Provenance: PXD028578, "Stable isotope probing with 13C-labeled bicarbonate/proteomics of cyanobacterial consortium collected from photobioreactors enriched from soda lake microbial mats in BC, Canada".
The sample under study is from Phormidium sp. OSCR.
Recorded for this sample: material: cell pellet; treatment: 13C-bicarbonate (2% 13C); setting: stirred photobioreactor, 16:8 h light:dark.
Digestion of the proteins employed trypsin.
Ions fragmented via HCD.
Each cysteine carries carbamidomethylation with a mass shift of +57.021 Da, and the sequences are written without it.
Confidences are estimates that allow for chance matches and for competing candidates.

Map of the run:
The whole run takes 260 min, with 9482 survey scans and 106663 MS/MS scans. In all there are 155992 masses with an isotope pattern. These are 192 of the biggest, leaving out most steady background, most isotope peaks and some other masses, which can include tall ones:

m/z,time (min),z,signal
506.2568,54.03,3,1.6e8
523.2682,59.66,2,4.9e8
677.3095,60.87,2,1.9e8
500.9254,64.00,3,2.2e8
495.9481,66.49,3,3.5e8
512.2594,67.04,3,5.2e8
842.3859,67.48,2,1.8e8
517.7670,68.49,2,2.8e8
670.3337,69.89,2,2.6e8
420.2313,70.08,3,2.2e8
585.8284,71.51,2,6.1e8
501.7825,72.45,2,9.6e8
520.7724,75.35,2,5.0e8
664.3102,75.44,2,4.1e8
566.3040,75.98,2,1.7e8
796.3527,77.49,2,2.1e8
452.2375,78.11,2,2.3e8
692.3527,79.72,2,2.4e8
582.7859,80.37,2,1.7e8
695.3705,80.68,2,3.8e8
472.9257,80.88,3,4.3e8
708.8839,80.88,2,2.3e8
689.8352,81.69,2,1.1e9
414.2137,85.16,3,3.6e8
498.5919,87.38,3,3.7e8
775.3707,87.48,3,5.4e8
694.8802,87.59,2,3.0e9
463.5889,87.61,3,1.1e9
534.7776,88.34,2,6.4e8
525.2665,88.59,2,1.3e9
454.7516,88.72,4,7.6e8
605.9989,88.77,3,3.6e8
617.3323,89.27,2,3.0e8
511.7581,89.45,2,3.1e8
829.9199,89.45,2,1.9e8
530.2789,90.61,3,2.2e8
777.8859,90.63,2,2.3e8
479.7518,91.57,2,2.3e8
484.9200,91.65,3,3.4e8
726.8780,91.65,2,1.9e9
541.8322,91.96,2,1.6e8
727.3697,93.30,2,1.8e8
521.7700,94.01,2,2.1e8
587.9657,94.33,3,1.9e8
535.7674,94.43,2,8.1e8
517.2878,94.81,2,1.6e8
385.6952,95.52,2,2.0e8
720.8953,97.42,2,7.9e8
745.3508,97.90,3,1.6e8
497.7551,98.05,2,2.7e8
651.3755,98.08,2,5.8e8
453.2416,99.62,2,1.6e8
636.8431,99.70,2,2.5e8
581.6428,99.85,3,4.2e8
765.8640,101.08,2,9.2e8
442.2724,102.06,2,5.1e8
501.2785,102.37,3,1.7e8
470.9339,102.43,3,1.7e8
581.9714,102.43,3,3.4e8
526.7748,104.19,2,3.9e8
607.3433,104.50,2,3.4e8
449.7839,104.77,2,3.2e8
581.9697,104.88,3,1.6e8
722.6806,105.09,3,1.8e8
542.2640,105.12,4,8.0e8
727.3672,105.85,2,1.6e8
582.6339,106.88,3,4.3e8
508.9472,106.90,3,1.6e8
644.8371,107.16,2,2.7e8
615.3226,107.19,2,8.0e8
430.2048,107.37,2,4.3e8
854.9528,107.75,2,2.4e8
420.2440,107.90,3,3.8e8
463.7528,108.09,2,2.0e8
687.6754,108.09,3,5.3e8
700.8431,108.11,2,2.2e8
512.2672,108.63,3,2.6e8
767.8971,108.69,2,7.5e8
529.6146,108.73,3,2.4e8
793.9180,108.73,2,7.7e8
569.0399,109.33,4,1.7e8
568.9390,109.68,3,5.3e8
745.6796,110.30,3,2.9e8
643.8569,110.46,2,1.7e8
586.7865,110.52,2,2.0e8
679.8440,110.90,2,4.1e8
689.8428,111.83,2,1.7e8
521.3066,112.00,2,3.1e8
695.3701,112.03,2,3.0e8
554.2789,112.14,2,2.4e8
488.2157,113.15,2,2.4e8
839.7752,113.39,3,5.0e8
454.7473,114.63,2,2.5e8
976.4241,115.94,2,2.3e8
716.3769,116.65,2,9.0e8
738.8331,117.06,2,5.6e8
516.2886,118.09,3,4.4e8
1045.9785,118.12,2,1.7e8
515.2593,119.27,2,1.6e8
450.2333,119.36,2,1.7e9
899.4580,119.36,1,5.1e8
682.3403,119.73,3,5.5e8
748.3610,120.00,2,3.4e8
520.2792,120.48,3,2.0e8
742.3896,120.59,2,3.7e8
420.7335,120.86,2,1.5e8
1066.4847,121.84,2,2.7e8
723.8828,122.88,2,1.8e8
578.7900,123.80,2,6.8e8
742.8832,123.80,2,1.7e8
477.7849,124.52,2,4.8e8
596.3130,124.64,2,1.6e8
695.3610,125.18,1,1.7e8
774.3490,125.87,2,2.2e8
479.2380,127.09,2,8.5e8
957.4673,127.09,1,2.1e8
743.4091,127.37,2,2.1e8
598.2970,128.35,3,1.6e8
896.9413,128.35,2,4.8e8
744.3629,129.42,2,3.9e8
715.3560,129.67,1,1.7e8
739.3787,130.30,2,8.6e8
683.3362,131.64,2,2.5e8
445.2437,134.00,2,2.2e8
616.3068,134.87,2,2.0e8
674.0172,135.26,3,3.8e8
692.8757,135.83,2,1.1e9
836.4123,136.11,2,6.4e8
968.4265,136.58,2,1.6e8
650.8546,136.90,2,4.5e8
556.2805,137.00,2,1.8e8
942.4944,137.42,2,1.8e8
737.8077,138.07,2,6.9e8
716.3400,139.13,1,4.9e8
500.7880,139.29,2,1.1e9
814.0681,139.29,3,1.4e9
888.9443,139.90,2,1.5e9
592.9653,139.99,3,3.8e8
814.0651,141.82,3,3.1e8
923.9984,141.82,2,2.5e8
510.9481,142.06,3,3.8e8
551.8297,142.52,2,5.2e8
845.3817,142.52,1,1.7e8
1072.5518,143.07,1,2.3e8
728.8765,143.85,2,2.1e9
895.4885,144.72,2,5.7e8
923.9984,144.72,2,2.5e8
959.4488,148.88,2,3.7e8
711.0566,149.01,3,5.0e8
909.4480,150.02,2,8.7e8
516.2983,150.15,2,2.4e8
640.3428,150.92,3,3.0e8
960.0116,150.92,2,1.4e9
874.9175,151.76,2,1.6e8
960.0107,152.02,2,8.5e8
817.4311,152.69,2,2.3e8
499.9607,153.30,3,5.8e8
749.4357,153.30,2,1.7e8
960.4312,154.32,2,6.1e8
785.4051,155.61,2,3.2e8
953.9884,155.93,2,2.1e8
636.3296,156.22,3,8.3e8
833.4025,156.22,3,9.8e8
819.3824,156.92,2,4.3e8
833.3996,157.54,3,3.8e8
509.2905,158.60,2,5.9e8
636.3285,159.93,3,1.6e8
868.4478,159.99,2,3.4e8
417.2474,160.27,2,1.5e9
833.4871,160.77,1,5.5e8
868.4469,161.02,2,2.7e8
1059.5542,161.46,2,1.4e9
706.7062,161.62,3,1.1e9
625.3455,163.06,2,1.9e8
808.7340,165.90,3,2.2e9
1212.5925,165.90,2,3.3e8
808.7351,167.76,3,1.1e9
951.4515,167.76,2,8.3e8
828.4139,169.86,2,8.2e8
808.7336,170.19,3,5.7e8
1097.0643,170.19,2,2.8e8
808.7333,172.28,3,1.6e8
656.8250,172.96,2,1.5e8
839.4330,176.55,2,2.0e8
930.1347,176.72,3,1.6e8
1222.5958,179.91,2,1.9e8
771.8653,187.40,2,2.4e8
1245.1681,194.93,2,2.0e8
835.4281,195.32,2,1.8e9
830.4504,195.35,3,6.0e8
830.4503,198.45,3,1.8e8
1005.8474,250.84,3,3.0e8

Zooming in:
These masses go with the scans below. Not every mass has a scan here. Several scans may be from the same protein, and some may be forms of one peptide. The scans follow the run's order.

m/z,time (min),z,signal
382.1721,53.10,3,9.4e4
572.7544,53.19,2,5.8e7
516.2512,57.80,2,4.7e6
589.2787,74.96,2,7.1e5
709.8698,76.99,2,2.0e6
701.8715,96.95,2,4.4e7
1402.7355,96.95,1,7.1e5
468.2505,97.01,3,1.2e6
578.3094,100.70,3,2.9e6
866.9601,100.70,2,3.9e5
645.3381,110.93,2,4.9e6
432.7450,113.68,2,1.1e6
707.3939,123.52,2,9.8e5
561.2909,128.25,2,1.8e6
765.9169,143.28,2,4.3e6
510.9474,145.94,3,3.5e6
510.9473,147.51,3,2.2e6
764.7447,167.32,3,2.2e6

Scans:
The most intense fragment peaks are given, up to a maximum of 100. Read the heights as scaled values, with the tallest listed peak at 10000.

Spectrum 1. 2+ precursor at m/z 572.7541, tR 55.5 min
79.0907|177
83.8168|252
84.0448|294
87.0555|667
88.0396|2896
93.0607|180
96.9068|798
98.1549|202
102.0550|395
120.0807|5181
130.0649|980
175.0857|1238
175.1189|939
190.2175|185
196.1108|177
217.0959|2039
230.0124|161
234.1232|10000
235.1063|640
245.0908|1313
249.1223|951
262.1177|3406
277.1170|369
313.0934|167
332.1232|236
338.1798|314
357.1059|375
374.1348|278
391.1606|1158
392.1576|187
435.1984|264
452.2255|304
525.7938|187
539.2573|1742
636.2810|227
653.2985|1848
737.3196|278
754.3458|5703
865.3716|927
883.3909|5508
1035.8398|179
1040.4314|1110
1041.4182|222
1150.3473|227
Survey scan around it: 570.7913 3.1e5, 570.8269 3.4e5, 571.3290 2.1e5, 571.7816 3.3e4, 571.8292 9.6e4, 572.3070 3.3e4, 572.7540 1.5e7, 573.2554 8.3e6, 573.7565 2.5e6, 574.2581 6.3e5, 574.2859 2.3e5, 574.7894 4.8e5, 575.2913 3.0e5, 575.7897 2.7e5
Best candidate: NFETNSNYR
ID confidence: 99%
Peak annotations: immonium E-H2O = 84.0448 | a1 = 87.0555 | immonium E = 102.0550 | immonium F = 120.0807 | y1 = 175.1189 | a2 = 234.1232 | b2-NH3 = 245.0908 | int. FE-CO = 249.1223 | b2 = 262.1177 | int. FE = 277.1170 | y2 = 338.1798 | b3-NH3 = 374.1348 | b3 = 391.1606 | y3-NH3 = 435.1984 | y3 = 452.2255 | y4 = 539.2573 | y5 = 653.2985 | y6-NH3 = 737.3196 | y6 = 754.3458 | y7-H2O = 865.3716 | y7 = 883.3909

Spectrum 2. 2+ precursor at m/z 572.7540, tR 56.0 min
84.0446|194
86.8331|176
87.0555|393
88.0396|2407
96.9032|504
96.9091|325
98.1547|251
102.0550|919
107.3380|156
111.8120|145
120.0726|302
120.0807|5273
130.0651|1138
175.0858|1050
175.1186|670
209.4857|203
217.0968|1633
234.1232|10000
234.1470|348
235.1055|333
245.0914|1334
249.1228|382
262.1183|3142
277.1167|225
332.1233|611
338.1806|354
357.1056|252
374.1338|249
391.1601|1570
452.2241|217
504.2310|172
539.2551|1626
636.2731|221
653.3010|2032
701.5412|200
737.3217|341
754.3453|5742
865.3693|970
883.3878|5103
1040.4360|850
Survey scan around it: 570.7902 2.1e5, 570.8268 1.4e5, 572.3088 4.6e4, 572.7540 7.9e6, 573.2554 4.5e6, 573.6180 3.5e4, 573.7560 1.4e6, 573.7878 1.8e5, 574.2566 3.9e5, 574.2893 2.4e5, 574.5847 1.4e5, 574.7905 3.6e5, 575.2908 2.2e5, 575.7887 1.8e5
Same precursor as scan 1. Recurring here: scan 1's b3, y1, y2, y3, y4, y5, y6 and y7.
Best candidate: NFETNSNYR
ID confidence: 99%
Peak annotations: immonium E-H2O = 84.0446 | a1 = 87.0555 | immonium E = 102.0550 | immonium F = 120.0807 | y1 = 175.1186 | a2 = 234.1232 | b2-NH3 = 245.0914 | int. FE-CO = 249.1228 | b2 = 262.1183 | int. FE = 277.1167 | y2 = 338.1806 | b3-NH3 = 374.1338 | b3 = 391.1601 | y3 = 452.2241 | y4 = 539.2551 | y5-NH3 = 636.2731 | y5 = 653.3010 | y6-NH3 = 737.3217 | y6 = 754.3453 | y7-H2O = 865.3693 | y7 = 883.3878

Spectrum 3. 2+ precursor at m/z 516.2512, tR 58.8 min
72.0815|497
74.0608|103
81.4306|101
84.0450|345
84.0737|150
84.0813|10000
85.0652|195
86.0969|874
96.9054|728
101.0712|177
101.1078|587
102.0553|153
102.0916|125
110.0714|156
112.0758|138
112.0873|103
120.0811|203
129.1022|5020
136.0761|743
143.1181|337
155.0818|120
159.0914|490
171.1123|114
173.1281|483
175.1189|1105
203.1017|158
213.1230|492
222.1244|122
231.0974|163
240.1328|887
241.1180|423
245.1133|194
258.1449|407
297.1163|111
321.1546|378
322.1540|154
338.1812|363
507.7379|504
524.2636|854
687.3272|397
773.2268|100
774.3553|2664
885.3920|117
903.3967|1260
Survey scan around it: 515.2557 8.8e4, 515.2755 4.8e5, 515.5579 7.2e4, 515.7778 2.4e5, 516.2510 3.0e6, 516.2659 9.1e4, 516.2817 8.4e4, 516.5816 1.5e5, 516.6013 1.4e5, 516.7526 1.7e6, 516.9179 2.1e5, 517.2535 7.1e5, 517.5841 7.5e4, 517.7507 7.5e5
Best candidate: KESYWYR
ID confidence: 99%
Peak annotations: immonium E-H2O = 84.0450 | immonium K-NH3 = 84.0813 | a1 = 101.1078 | immonium E = 102.0553 | immonium R-NH3 = 112.0873 | immonium Y = 136.0761 | immonium W = 159.0914 | y1 = 175.1189 | b2-H2O = 240.1328 | b2-NH3 = 241.1180 | b2 = 258.1449 | y2-NH3 = 321.1546 | y2 = 338.1812 | precursor-NH3++ = 507.7379 | y3 = 524.2636 | y4 = 687.3272 | y5 = 774.3553 | y6-H2O = 885.3920 | y6 = 903.3967

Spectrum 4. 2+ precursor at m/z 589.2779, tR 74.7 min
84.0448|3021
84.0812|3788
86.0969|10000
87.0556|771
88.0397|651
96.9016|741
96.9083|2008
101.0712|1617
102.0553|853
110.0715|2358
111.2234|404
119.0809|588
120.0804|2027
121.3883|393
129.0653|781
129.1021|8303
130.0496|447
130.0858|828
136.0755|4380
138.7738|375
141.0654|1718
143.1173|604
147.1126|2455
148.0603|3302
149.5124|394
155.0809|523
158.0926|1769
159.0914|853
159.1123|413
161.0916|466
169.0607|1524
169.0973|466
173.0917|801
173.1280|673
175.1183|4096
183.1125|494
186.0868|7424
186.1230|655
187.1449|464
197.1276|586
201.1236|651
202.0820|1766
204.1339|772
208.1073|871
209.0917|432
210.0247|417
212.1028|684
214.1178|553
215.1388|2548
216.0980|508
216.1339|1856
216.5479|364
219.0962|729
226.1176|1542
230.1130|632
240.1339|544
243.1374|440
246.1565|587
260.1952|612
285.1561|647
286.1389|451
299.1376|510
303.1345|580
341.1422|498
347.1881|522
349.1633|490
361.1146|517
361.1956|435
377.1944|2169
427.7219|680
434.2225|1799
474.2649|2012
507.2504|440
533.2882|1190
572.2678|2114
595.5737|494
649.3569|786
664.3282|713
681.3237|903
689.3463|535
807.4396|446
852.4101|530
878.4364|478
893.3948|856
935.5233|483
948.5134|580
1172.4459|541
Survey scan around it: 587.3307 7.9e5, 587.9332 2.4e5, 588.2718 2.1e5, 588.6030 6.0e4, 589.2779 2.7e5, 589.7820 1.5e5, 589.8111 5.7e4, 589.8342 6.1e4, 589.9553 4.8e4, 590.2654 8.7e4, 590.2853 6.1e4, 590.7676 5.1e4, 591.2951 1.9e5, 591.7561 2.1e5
Best candidate: ANVNDMVSKAE
ID confidence: 99%
Peak annotations: immonium E-H2O = 84.0448 | immonium K-NH3 = 84.0812 | immonium N = 87.0556 | immonium D = 88.0397 | immonium E = 102.0553 | y1-H2O = 130.0496 | y1 = 148.0603 | a2 = 158.0926 | b2-NH3 = 169.0607 | b2 = 186.0868 | y2 = 219.0962 | b3 = 285.1561 | y3 = 347.1881 | y4 = 434.2225 | y5 = 533.2882 | y6 = 664.3282 | y8 = 893.3948

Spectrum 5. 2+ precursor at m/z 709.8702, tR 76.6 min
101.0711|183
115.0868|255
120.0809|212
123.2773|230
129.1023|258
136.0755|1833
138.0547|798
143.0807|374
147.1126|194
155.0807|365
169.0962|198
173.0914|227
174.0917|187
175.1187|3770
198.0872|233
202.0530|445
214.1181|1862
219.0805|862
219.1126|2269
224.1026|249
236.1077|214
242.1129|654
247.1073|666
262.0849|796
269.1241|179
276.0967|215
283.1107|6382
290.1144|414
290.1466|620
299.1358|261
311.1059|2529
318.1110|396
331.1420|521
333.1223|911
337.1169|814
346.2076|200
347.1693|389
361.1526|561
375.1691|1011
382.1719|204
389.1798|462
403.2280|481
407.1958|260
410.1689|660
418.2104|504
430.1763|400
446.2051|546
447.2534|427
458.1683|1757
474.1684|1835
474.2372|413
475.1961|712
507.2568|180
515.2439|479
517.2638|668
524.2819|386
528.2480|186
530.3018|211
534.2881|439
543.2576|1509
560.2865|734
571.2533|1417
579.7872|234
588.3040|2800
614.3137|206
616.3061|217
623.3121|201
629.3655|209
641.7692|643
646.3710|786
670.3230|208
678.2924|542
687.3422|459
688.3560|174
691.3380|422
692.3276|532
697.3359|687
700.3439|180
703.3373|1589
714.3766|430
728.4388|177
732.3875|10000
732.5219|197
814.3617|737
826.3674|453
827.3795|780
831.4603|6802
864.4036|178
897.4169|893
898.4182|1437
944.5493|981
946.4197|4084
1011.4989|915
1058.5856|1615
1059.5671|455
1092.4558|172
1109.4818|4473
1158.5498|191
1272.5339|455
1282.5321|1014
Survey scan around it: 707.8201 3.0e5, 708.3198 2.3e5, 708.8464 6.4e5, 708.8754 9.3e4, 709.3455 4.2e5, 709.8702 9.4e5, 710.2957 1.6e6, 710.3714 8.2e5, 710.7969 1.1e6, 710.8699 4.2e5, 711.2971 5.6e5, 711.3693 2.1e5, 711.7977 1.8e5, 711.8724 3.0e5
Best candidate: AAAM[Oxidation]NIVPTSTGAAK
ID confidence: 99%
Peak annotations: a2 = 115.0868 | y1-H2O = 129.1023 | b2 = 143.0807 | y1 = 147.1126 | b3 = 214.1181 | int. AAM[Oxidation] = 290.1144 | int. AM[Oxidation]N = 333.1223 | y4 = 346.2076 | b4 = 361.1526 | int. M[Oxidation]NI = 375.1691 | int. AM[Oxidation]NI = 446.2051 | y5 = 447.2534 | b5-NH3 = 458.1683 | int. M[Oxidation]NIV = 474.2372 | b5 = 475.1961 | int. PTSTGA = 515.2439 | y6-NH3 = 517.2638 | b6-CH4SO = 524.2819 | y6 = 534.2881 | b6-NH3 = 571.2533 | b7-NH3 = 670.3230 | b7 = 687.3422 | y8-H2O = 714.3766 | y8 = 732.3875 | y9 = 831.4603 | y10 = 944.5493 | y11 = 1058.5856
Apparently also in the isolation window: M[Oxidation]YYDQDANLDR/2 at m/z 710.30, with y1 = 175.1187 | y2 = 290.1466 | b2 = 311.1059 | y3 = 403.2280 | b3 = 474.1684 | y6 = 703.3373 | y8 = 946.4197 | y9 = 1109.4818

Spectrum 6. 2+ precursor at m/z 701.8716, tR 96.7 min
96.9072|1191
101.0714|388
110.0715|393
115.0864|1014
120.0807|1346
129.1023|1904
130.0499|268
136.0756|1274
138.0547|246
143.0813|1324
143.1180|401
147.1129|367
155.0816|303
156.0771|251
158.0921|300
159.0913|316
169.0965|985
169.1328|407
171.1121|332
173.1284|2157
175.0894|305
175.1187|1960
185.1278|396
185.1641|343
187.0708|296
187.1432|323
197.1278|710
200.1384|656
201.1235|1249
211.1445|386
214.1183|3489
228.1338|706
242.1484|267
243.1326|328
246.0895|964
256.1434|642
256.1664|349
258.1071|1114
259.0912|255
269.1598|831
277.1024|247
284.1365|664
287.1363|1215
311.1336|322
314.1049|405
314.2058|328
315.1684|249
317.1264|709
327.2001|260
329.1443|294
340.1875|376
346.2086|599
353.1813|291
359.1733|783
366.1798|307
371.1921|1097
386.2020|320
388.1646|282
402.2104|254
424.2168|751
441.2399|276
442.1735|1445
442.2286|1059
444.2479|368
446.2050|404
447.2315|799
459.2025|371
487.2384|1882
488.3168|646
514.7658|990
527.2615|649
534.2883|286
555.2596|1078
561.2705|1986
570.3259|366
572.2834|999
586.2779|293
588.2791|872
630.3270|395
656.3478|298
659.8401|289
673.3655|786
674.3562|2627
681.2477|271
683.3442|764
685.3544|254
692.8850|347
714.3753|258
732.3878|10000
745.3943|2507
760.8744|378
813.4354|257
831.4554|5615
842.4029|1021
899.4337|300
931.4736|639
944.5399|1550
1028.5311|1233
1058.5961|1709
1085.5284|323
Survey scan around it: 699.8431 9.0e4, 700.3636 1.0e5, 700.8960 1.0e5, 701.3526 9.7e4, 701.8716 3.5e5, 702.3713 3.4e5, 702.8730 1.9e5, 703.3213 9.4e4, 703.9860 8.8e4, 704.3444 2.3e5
Compared with scan 5, the neutral mass is about 16.00 Da lighter. Shared peaks include that scan's b2, b3, y1, y4, y6, y8, y9 and y10. Shifted by that mass: that scan's b5 to 459.2025.
Best candidate: AAAMNIVPTSTGAAK
ID confidence: 99%
Peak annotations: a2 = 115.0864 | y1-H2O = 129.1023 | b2 = 143.0813 | y1 = 147.1129 | y2-H2O = 200.1384 | y2-NH3 = 201.1235 | b3 = 214.1183 | int. AMN = 317.1264 | int. NIV = 327.2001 | y4 = 346.2086 | int. MNI = 359.1733 | int. AAMN = 388.1646 | b5-NH3 = 442.1735 | b5 = 459.2025 | y6 = 534.2883 | b6-NH3 = 555.2596 | b6 = 572.2834 | y8-H2O = 714.3753 | y8 = 732.3878 | y9 = 831.4554 | y10 = 944.5399

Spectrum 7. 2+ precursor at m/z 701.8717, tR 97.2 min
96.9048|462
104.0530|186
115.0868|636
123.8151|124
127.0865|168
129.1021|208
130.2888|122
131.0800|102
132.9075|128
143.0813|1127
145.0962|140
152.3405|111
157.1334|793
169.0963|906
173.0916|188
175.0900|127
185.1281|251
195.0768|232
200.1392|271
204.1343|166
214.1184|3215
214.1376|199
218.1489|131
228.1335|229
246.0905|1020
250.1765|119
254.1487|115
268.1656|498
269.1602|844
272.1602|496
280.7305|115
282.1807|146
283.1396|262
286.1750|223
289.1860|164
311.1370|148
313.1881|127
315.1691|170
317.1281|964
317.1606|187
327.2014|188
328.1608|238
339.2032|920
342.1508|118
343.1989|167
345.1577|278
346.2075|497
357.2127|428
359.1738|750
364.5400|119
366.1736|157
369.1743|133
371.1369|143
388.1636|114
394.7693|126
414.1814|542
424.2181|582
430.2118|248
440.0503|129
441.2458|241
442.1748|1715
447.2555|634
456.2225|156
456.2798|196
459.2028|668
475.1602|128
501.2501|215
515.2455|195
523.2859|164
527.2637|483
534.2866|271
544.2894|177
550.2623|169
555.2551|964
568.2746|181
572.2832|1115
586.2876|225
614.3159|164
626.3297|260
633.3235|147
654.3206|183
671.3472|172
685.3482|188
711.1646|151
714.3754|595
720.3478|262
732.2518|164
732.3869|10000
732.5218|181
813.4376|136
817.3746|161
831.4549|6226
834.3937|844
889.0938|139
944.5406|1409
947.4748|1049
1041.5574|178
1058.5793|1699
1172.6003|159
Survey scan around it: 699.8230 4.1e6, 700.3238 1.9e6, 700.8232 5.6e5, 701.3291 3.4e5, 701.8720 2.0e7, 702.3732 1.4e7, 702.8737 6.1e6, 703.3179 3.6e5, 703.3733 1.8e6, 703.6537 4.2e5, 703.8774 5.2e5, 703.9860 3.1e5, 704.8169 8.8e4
Same precursor as scan 6. Recurring here: scan 6's b3, b5, b6, y4, y6, y8, y9 and y10.
Best candidate: AAAMNIVPTSTGAAK
ID confidence: 99%
Peak annotations: immonium M = 104.0530 | a2 = 115.0868 | y1-H2O = 129.1021 | b2 = 143.0813 | y2-H2O = 200.1392 | b3 = 214.1184 | y2 = 218.1489 | int. NI = 228.1335 | int. MN = 246.0905 | y3-NH3 = 272.1602 | y3 = 289.1860 | int. AMN = 317.1281 | a4 = 317.1606 | int. NIV = 327.2014 | b4 = 345.1577 | y4 = 346.2075 | int. MNI = 359.1738 | int. AAMN = 388.1636 | int. AMNI = 430.2118 | b5-NH3 = 442.1748 | y5 = 447.2555 | b5 = 459.2028 | int. PTSTGA = 515.2455 | y6 = 534.2866 | a6 = 544.2894 | b6-NH3 = 555.2551 | b6 = 572.2832 | b7-NH3 = 654.3206 | b7 = 671.3472 | y8-H2O = 714.3754 | y8 = 732.3869 | y9-H2O = 813.4376 | y9 = 831.4549 | y10 = 944.5406 | y11-NH3 = 1041.5574 | y11 = 1058.5793 | y12-NH3 = 1172.6003

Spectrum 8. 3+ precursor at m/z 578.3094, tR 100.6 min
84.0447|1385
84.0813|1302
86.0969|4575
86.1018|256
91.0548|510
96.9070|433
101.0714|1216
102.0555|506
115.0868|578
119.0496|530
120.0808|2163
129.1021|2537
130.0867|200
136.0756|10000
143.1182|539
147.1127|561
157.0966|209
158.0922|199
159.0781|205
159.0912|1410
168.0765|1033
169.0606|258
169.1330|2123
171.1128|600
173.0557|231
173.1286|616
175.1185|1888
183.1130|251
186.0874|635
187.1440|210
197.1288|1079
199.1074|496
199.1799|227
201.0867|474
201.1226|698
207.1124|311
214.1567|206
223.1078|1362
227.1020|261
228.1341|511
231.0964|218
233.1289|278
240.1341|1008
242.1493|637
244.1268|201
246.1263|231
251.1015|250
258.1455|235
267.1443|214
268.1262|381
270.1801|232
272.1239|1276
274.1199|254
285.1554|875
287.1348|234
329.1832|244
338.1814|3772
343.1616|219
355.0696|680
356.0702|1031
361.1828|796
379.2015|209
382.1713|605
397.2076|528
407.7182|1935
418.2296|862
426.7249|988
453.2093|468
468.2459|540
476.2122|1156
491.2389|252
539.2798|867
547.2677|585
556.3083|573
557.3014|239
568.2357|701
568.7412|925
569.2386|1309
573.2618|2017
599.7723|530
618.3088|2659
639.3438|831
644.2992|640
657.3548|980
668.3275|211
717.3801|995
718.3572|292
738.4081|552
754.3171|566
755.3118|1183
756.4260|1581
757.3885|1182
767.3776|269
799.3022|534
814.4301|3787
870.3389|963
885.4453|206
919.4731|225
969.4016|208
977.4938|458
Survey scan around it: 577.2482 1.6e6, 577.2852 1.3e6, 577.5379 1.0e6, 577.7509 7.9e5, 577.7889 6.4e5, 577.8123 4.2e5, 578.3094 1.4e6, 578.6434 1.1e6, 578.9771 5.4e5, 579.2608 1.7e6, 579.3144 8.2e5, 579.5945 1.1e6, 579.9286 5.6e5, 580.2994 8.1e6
Best candidate: AKDAGLTVYPVAEAAEK
ID confidence: 99%
Peak annotations: immonium E-H2O = 84.0447 | immonium K-NH3 = 84.0813 | immonium L/I = 86.0969 | immonium E = 102.0555 | y1-H2O = 129.1021 | y1-NH3 = 130.0867 | immonium Y = 136.0756 | y1 = 147.1127 | b2-NH3 = 183.1130 | int. AGL = 242.1493 | y2-H2O = 258.1455 | int. AEA = 272.1239 | b7++ = 329.1832 | int. AEAA = 343.1616 | int. PVAE = 397.2076 | y8++ = 407.7182 | y4 = 418.2296 | int. PVAEA = 468.2459 | b6-NH3 = 539.2798 | y5 = 547.2677 | b6 = 556.3083 | y6 = 618.3088 | b7-H2O = 639.3438 | b7 = 657.3548 | y7 = 717.3801 | b8-H2O = 738.4081 | b8 = 756.4260 | y8 = 814.4301 | y9 = 977.4938

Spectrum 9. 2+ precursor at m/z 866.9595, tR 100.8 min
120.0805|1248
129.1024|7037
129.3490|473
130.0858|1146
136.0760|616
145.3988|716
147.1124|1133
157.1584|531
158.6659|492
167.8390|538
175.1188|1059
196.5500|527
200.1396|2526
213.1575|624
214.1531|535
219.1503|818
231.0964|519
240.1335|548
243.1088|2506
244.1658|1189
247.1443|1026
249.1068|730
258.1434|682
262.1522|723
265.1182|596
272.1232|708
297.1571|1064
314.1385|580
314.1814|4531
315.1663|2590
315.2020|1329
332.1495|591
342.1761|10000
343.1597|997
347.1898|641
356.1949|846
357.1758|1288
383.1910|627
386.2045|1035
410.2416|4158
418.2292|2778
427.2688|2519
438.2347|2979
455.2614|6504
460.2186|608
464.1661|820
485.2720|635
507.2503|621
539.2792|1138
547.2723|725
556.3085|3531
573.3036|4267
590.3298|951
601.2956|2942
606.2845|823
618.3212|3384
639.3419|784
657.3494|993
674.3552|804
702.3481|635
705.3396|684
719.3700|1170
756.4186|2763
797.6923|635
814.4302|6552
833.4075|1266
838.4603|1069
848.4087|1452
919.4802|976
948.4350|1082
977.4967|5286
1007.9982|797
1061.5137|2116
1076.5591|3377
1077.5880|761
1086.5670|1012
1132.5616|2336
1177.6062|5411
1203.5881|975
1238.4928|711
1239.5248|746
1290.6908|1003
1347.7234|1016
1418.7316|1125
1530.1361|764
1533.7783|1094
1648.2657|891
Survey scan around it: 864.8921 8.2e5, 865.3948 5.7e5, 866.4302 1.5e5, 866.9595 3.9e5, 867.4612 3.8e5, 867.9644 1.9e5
Same neutral mass as scan 8, in a different charge state and at about the same time. Recurring here: that scan's b6, b7, b8, y1, y4, y5, y8 and y9.
Best candidate: AKDAGLTVYPVAEAAEK
ID confidence: 99%
Peak annotations: y1-H2O = 129.1024 | y1-NH3 = 130.0858 | immonium Y = 136.0760 | y1 = 147.1124 | b2 = 200.1396 | y2-H2O = 258.1434 | int. AEA = 272.1232 | b3-H2O = 297.1571 | b3 = 315.1663 | int. AEAA = 343.1597 | y3 = 347.1898 | int. DAGL = 357.1758 | b4 = 386.2045 | y4 = 418.2292 | b6-NH3 = 539.2792 | y5 = 547.2723 | b6 = 556.3085 | b7-H2O = 639.3419 | b7 = 657.3494 | y13++ = 674.3552 | b8 = 756.4186 | y8 = 814.4302 | b9 = 919.4802 | y9 = 977.4967 | y10 = 1076.5591 | y11 = 1177.6062 | y12 = 1290.6908 | y13 = 1347.7234 | y14 = 1418.7316 | y15 = 1533.7783

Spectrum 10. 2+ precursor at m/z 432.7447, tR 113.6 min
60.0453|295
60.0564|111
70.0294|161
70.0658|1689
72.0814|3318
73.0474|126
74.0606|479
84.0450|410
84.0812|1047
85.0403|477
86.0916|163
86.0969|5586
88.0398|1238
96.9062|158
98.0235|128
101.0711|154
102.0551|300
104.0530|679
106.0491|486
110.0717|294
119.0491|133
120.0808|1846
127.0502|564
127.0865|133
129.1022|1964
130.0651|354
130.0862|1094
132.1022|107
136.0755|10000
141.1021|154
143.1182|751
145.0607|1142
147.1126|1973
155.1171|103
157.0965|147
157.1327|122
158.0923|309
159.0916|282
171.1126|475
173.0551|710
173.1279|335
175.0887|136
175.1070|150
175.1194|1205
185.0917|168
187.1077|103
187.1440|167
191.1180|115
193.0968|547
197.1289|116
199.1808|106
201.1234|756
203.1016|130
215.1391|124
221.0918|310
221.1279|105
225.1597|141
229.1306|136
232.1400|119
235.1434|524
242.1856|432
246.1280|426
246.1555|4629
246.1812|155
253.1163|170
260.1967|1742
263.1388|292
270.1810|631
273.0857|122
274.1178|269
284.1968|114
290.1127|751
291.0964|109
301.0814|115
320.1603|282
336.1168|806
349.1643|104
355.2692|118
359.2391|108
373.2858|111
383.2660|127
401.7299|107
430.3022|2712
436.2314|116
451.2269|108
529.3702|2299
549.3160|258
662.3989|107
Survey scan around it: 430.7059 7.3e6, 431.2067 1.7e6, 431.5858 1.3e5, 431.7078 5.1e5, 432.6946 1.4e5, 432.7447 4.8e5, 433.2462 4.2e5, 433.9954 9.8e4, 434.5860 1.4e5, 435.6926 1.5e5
Best candidate: DGYVGILK
ID confidence: 98%
Peak annotations: immonium V = 72.0814 | immonium K-NH3 = 84.0812 | immonium L/I = 86.0969 | a1 = 88.0398 | y1-H2O = 129.1022 | y1-NH3 = 130.0862 | immonium Y = 136.0755 | int. GI-CO = 143.1182 | a2 = 145.0607 | y1 = 147.1126 | int. VG = 157.0965 | int. GI = 171.1126 | b2 = 173.0551 | int. GY-CO = 193.0968 | int. GY = 221.0918 | int. YV-CO = 235.1434 | y2-H2O = 242.1856 | y2 = 260.1967 | int. YV = 263.1388 | int. VGI = 270.1810 | int. GIL = 284.1968 | int. GYV = 320.1603 | b3 = 336.1168 | y3-H2O = 355.2692 | int. VGIL = 383.2660 | y4 = 430.3022 | y5 = 529.3702

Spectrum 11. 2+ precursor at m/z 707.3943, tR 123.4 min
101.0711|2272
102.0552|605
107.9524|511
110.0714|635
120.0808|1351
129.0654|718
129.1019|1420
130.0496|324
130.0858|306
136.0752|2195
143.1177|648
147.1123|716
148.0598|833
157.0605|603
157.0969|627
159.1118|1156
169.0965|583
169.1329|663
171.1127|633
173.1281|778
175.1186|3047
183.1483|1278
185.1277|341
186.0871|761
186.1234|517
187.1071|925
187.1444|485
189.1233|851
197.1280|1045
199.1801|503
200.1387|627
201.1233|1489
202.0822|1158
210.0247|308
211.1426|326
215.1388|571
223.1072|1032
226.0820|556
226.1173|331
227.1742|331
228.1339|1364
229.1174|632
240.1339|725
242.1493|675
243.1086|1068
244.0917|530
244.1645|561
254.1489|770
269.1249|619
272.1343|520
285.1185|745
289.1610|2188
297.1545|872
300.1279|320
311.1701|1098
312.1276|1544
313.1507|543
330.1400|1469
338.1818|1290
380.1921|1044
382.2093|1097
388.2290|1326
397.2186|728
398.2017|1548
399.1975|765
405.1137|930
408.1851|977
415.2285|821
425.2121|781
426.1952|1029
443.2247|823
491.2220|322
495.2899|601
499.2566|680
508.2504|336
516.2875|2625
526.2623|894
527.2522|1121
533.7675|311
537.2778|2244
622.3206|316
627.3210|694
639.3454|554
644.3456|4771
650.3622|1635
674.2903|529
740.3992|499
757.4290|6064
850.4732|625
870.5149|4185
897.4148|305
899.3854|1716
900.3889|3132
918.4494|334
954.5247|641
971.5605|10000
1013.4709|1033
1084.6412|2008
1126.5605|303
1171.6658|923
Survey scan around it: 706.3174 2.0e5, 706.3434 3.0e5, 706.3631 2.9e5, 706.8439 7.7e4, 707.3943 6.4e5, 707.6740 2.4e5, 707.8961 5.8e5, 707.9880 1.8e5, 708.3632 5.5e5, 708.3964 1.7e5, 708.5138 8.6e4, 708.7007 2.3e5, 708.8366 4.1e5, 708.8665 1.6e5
Best candidate: GANSLTLLQQVNR
ID confidence: 99%
Peak annotations: a2 = 101.0711 | b2 = 129.0654 | int. SL-CO = 173.1281 | y1 = 175.1186 | int. AN = 186.0871 | int. LT-CO = 187.1444 | int. LT-H2O = 197.1280 | int. LL-CO = 199.1801 | int. QV-CO = 200.1387 | int. SL = 201.1233 | int. NS = 202.0822 | int. LT = 215.1388 | b3-NH3 = 226.0820 | int. LL = 227.1742 | int. QV = 228.1339 | int. LQ = 242.1493 | b3 = 243.1086 | y2-NH3 = 272.1343 | y2 = 289.1610 | b4-H2O = 312.1276 | b4 = 330.1400 | y3 = 388.2290 | a5 = 415.2285 | b5-H2O = 425.2121 | b5-NH3 = 426.1952 | b5 = 443.2247 | y4-NH3 = 499.2566 | y4 = 516.2875 | b6-H2O = 526.2623 | y5-NH3 = 627.3210 | b7-H2O = 639.3454 | y5 = 644.3456 | y6-NH3 = 740.3992 | y6 = 757.4290 | y7 = 870.5149 | y8 = 971.5605 | y9 = 1084.6412 | y10 = 1171.6658

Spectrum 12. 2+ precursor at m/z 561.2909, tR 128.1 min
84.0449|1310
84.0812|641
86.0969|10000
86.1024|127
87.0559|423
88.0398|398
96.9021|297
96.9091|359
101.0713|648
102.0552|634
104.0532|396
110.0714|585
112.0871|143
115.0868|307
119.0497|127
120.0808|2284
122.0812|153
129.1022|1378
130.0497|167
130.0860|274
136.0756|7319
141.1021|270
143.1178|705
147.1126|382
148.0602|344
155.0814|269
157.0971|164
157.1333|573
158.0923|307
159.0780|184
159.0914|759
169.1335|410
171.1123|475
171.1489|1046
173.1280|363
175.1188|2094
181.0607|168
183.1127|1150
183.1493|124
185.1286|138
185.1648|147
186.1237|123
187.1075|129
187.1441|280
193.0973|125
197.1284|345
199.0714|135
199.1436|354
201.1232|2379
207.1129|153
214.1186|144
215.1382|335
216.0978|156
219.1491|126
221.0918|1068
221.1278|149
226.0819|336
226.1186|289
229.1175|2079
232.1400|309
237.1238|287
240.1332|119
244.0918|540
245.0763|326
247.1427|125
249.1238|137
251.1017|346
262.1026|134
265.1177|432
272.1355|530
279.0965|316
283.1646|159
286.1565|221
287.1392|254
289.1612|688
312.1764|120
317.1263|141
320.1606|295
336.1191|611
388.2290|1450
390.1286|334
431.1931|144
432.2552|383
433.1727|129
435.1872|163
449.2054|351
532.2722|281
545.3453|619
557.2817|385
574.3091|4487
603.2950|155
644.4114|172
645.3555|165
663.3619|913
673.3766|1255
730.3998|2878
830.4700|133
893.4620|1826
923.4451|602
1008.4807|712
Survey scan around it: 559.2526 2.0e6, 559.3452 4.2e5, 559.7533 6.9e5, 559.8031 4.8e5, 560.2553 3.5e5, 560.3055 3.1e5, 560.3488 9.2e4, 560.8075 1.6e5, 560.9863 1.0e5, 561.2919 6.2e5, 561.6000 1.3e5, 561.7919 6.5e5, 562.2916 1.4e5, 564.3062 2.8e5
Best candidate: LDYGVWVNR
ID confidence: 99%
Peak annotations: immonium L/I = 86.0969 | immonium N = 87.0559 | immonium D = 88.0398 | immonium R-NH3 = 112.0871 | int. GV-CO = 129.1022 | immonium Y = 136.0756 | int. GV = 157.0971 | y1-NH3 = 158.0923 | immonium W = 159.0914 | y1 = 175.1188 | int. VN-CO = 186.1237 | int. YG-CO = 193.0973 | a2 = 201.1232 | int. VN = 214.1186 | int. YG = 221.0918 | b2 = 229.1175 | int. DY-CO = 251.1017 | y2-NH3 = 272.1355 | int. DY = 279.0965 | int. VW = 286.1565 | y2 = 289.1612 | int. YGV = 320.1606 | int. DYG = 336.1191 | y3 = 388.2290 | b4-H2O = 431.1931 | int. DYGV = 435.1872 | b4 = 449.2054 | y4-NH3 = 557.2817 | y4 = 574.3091 | y5 = 673.3766 | y6 = 730.3998 | y7 = 893.4620 | y8 = 1008.4807

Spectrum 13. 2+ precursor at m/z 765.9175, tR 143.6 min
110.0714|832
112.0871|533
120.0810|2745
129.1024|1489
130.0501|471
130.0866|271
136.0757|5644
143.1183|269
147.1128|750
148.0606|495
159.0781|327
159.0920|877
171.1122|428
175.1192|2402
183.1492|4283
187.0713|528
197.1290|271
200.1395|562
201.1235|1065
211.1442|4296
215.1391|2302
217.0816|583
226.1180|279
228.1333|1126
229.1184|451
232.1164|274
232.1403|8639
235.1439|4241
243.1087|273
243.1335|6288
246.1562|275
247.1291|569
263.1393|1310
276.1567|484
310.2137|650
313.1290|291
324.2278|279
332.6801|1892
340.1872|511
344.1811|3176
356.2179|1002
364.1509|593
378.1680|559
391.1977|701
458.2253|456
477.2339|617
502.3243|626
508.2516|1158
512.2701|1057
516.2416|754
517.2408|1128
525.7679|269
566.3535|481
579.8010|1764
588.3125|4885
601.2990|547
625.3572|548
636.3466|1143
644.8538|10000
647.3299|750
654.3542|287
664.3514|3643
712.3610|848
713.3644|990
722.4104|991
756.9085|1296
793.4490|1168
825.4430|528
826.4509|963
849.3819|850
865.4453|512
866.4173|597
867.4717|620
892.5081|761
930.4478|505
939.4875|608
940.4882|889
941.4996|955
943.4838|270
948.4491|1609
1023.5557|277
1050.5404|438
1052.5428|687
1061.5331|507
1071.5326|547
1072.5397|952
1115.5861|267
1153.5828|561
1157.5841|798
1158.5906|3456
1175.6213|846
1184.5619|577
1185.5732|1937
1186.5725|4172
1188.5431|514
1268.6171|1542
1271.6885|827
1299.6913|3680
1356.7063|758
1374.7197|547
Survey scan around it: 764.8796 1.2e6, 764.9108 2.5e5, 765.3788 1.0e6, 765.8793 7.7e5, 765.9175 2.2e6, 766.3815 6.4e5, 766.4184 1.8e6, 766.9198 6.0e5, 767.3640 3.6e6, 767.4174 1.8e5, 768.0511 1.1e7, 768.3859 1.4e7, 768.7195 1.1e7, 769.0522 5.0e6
Best candidate: LELPIVSDRFEGR
ID confidence: 99%
Peak annotations: immonium R-NH3 = 112.0871 | immonium F = 120.0810 | int. EG-CO = 159.0781 | y1 = 175.1192 | int. LP-CO = 183.1492 | int. EG = 187.0713 | int. LP = 211.1442 | a2 = 215.1391 | y2 = 232.1403 | b2 = 243.1335 | int. PIV = 310.2137 | int. LPI = 324.2278 | int. ELP = 340.1872 | b3 = 356.2179 | y4 = 508.2516 | int. PIVSD = 512.2701 | b5 = 566.3535 | y10-NH3++ = 579.8010 | y10++ = 588.3125 | y11-NH3++ = 636.3466 | y11++ = 644.8538 | y5-NH3 = 647.3299 | y5 = 664.3514 | precursor-H2O++ = 756.9085 | y7-NH3 = 849.3819 | y7 = 866.4173 | y8-NH3 = 948.4491 | y9-NH3 = 1061.5331 | y10-NH3 = 1158.5906 | y10 = 1175.6213 | b11 = 1299.6913 | b12 = 1356.7063

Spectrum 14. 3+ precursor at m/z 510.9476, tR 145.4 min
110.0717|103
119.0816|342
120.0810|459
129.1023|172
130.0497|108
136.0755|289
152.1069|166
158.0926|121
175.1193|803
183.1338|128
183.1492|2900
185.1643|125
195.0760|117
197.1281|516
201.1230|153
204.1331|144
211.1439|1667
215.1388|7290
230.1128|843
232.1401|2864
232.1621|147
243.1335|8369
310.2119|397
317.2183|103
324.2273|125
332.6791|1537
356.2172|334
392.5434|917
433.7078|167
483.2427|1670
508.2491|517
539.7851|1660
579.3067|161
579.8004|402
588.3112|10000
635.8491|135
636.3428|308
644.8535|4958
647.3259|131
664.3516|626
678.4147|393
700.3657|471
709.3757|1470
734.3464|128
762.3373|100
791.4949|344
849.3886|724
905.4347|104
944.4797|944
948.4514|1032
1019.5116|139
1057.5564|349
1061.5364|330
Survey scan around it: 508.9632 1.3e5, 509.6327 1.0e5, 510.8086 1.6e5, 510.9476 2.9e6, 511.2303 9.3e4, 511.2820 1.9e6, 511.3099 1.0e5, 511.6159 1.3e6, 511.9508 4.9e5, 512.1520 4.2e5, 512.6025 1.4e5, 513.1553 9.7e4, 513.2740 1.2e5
The same neutral mass as scan 13, in a different charge state, but 2 min later. The peaks in common include that scan's b2, b3, y1, y2, y4, y5, y10++ and y11++.
Best candidate: LELPIVSDRFEGR
ID confidence: 99%
Peak annotations: immonium F = 120.0810 | y1-NH3 = 158.0926 | y1 = 175.1193 | int. LP-CO = 183.1492 | int. LP = 211.1439 | a2 = 215.1388 | y2 = 232.1401 | b2 = 243.1335 | int. PIV = 310.2119 | int. LPI = 324.2273 | y5++ = 332.6791 | b3 = 356.2172 | y10+++ = 392.5434 | y7++ = 433.7078 | y8++ = 483.2427 | y4 = 508.2491 | y9++ = 539.7851 | y10-H2O++ = 579.3067 | y10-NH3++ = 579.8004 | y10++ = 588.3112 | y11-H2O++ = 635.8491 | y11-NH3++ = 636.3428 | y11++ = 644.8535 | y5-NH3 = 647.3259 | y5 = 664.3516 | y12-H2O++ = 700.3657 | y12++ = 709.3757 | y7-NH3 = 849.3886 | y8-NH3 = 948.4514 | y9-NH3 = 1061.5364

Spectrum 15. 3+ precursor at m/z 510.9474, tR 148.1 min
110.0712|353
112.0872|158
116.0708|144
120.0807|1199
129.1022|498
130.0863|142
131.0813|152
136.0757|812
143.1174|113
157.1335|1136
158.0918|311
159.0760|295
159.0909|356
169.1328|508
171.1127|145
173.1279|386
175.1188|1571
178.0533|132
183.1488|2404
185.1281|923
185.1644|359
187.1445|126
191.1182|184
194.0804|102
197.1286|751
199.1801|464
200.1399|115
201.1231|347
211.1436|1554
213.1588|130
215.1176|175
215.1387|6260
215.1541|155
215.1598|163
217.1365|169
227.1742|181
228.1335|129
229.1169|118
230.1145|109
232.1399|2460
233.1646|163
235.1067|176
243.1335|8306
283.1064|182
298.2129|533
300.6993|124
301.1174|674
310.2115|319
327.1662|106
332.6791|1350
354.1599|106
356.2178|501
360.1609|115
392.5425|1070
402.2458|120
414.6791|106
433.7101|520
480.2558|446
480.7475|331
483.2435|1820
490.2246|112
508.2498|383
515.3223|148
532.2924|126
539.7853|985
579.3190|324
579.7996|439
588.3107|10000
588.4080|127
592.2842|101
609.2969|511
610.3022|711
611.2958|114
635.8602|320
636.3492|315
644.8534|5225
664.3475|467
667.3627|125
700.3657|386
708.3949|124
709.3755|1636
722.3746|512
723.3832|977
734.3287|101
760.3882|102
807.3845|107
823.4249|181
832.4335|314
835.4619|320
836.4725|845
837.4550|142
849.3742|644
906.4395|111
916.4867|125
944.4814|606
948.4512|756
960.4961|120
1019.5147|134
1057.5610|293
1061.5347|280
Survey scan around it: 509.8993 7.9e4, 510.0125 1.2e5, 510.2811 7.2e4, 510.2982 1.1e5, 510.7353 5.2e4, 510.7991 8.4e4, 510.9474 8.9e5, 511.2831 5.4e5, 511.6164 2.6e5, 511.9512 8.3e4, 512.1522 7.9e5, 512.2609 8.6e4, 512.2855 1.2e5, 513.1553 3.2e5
Same neutral mass as scan 13, at another charge, but 4 min later. Recurring here: that scan's b2, b3, y1, y2, y4, y5, y10++ and y11++.
Best candidate: LELPIVSDRFEGR
ID confidence: 99%
Peak annotations: immonium R-NH3 = 112.0872 | immonium F = 120.0807 | y1-NH3 = 158.0918 | y1 = 175.1188 | int. LP-CO = 183.1488 | int. IV-CO = 185.1644 | int. LP = 211.1436 | int. IV = 213.1588 | a2 = 215.1387 | y2 = 232.1399 | b2 = 243.1335 | int. PIV = 310.2115 | y5++ = 332.6791 | b3 = 356.2178 | y10+++ = 392.5425 | y7++ = 433.7101 | y8++ = 483.2435 | y4 = 508.2498 | y9++ = 539.7853 | y10-NH3++ = 579.7996 | y10++ = 588.3107 | y11++ = 644.8534 | y5 = 664.3475 | y12-H2O++ = 700.3657 | y12++ = 709.3755 | y8-NH3 = 948.4512 | y9-NH3 = 1061.5347

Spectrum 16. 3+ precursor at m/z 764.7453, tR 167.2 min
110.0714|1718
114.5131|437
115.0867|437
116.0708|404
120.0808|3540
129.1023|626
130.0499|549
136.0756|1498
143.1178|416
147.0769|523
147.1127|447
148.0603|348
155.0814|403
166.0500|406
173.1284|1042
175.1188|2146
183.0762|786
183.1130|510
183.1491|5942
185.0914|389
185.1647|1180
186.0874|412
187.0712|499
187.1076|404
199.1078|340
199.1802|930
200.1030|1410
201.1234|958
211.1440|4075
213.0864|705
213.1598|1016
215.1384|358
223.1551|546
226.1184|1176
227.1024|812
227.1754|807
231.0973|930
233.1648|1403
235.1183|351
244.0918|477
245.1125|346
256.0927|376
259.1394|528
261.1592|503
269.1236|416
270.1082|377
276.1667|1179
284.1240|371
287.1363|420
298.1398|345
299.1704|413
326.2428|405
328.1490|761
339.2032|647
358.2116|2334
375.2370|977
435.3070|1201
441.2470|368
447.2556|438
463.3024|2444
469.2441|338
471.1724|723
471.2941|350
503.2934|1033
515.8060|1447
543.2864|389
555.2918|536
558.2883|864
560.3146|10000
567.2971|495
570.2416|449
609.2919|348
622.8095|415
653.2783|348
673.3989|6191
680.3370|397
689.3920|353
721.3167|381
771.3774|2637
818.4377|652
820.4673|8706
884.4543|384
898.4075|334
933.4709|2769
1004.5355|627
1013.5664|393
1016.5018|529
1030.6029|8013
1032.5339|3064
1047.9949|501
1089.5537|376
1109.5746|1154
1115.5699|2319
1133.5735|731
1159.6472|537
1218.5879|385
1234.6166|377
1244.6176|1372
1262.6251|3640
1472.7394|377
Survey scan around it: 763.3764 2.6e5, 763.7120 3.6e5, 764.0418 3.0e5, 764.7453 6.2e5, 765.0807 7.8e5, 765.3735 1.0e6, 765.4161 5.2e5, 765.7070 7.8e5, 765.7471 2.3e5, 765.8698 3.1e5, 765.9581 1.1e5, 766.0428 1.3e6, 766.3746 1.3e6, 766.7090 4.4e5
Best candidate: VLLHPEEDVTEPLFIGQVTR
ID confidence: 99%
Peak annotations: immonium H = 110.0714 | immonium F = 120.0808 | int. VT-CO = 173.1284 | y1 = 175.1188 | int. VT-H2O = 183.1130 | int. PL-CO = 183.1491 | a2 = 185.1647 | int. GQ = 186.0874 | int. PE-CO = 199.1078 | int. LL-CO = 199.1802 | int. VT = 201.1234 | int. PL = 211.1440 | int. TE-H2O = 213.0864 | b2 = 213.1598 | int. PE = 227.1024 | int. LL = 227.1754 | int. TE = 231.0973 | int. LF-CO = 233.1648 | int. HP = 235.1183 | y2-NH3 = 259.1394 | int. LF = 261.1592 | y2 = 276.1667 | int. IGQ = 299.1704 | b3 = 326.2428 | int. TEP = 328.1490 | y3-NH3 = 358.2116 | y3 = 375.2370 | a4 = 435.3070 | b4 = 463.3024 | int. PEED = 471.1724 | int. PLFI = 471.2941 | y4 = 503.2934 | y9++ = 515.8060 | y5-NH3 = 543.2864 | b10-H2O++ = 558.2883 | y5 = 560.3146 | b10++ = 567.2971 | int. PEEDV = 570.2416 | b11-H2O++ = 622.8095 | y6 = 673.3989 | b12++ = 680.3370 | b6 = 689.3920 | b7 = 818.4377 | y7 = 820.4673 | b8 = 933.4709 | a9 = 1004.5355 | y9 = 1030.6029 | b9 = 1032.5339 | b10-H2O = 1115.5699 | b10 = 1133.5735 | y10 = 1159.6472 | b11-H2O = 1244.6176 | b11 = 1262.6251

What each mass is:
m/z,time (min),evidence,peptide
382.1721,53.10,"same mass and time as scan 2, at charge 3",NFETNSNYR
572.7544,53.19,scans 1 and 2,NFETNSNYR
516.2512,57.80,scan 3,KESYWYR
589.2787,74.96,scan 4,ANVNDMVSKAE
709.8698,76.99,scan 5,AAAM[Oxidation]NIVPTSTGAAK
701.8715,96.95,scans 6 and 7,AAAMNIVPTSTGAAK
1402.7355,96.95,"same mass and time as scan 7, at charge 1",AAAMNIVPTSTGAAK
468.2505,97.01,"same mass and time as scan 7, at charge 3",AAAMNIVPTSTGAAK
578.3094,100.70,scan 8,AKDAGLTVYPVAEAAEK
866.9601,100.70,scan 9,AKDAGLTVYPVAEAAEK
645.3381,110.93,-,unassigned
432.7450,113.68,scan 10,DGYVGILK
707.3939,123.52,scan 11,GANSLTLLQQVNR
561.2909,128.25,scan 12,LDYGVWVNR
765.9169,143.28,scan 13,LELPIVSDRFEGR
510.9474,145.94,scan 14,LELPIVSDRFEGR
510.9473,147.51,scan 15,LELPIVSDRFEGR
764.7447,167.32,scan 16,VLLHPEEDVTEPLFIGQVTR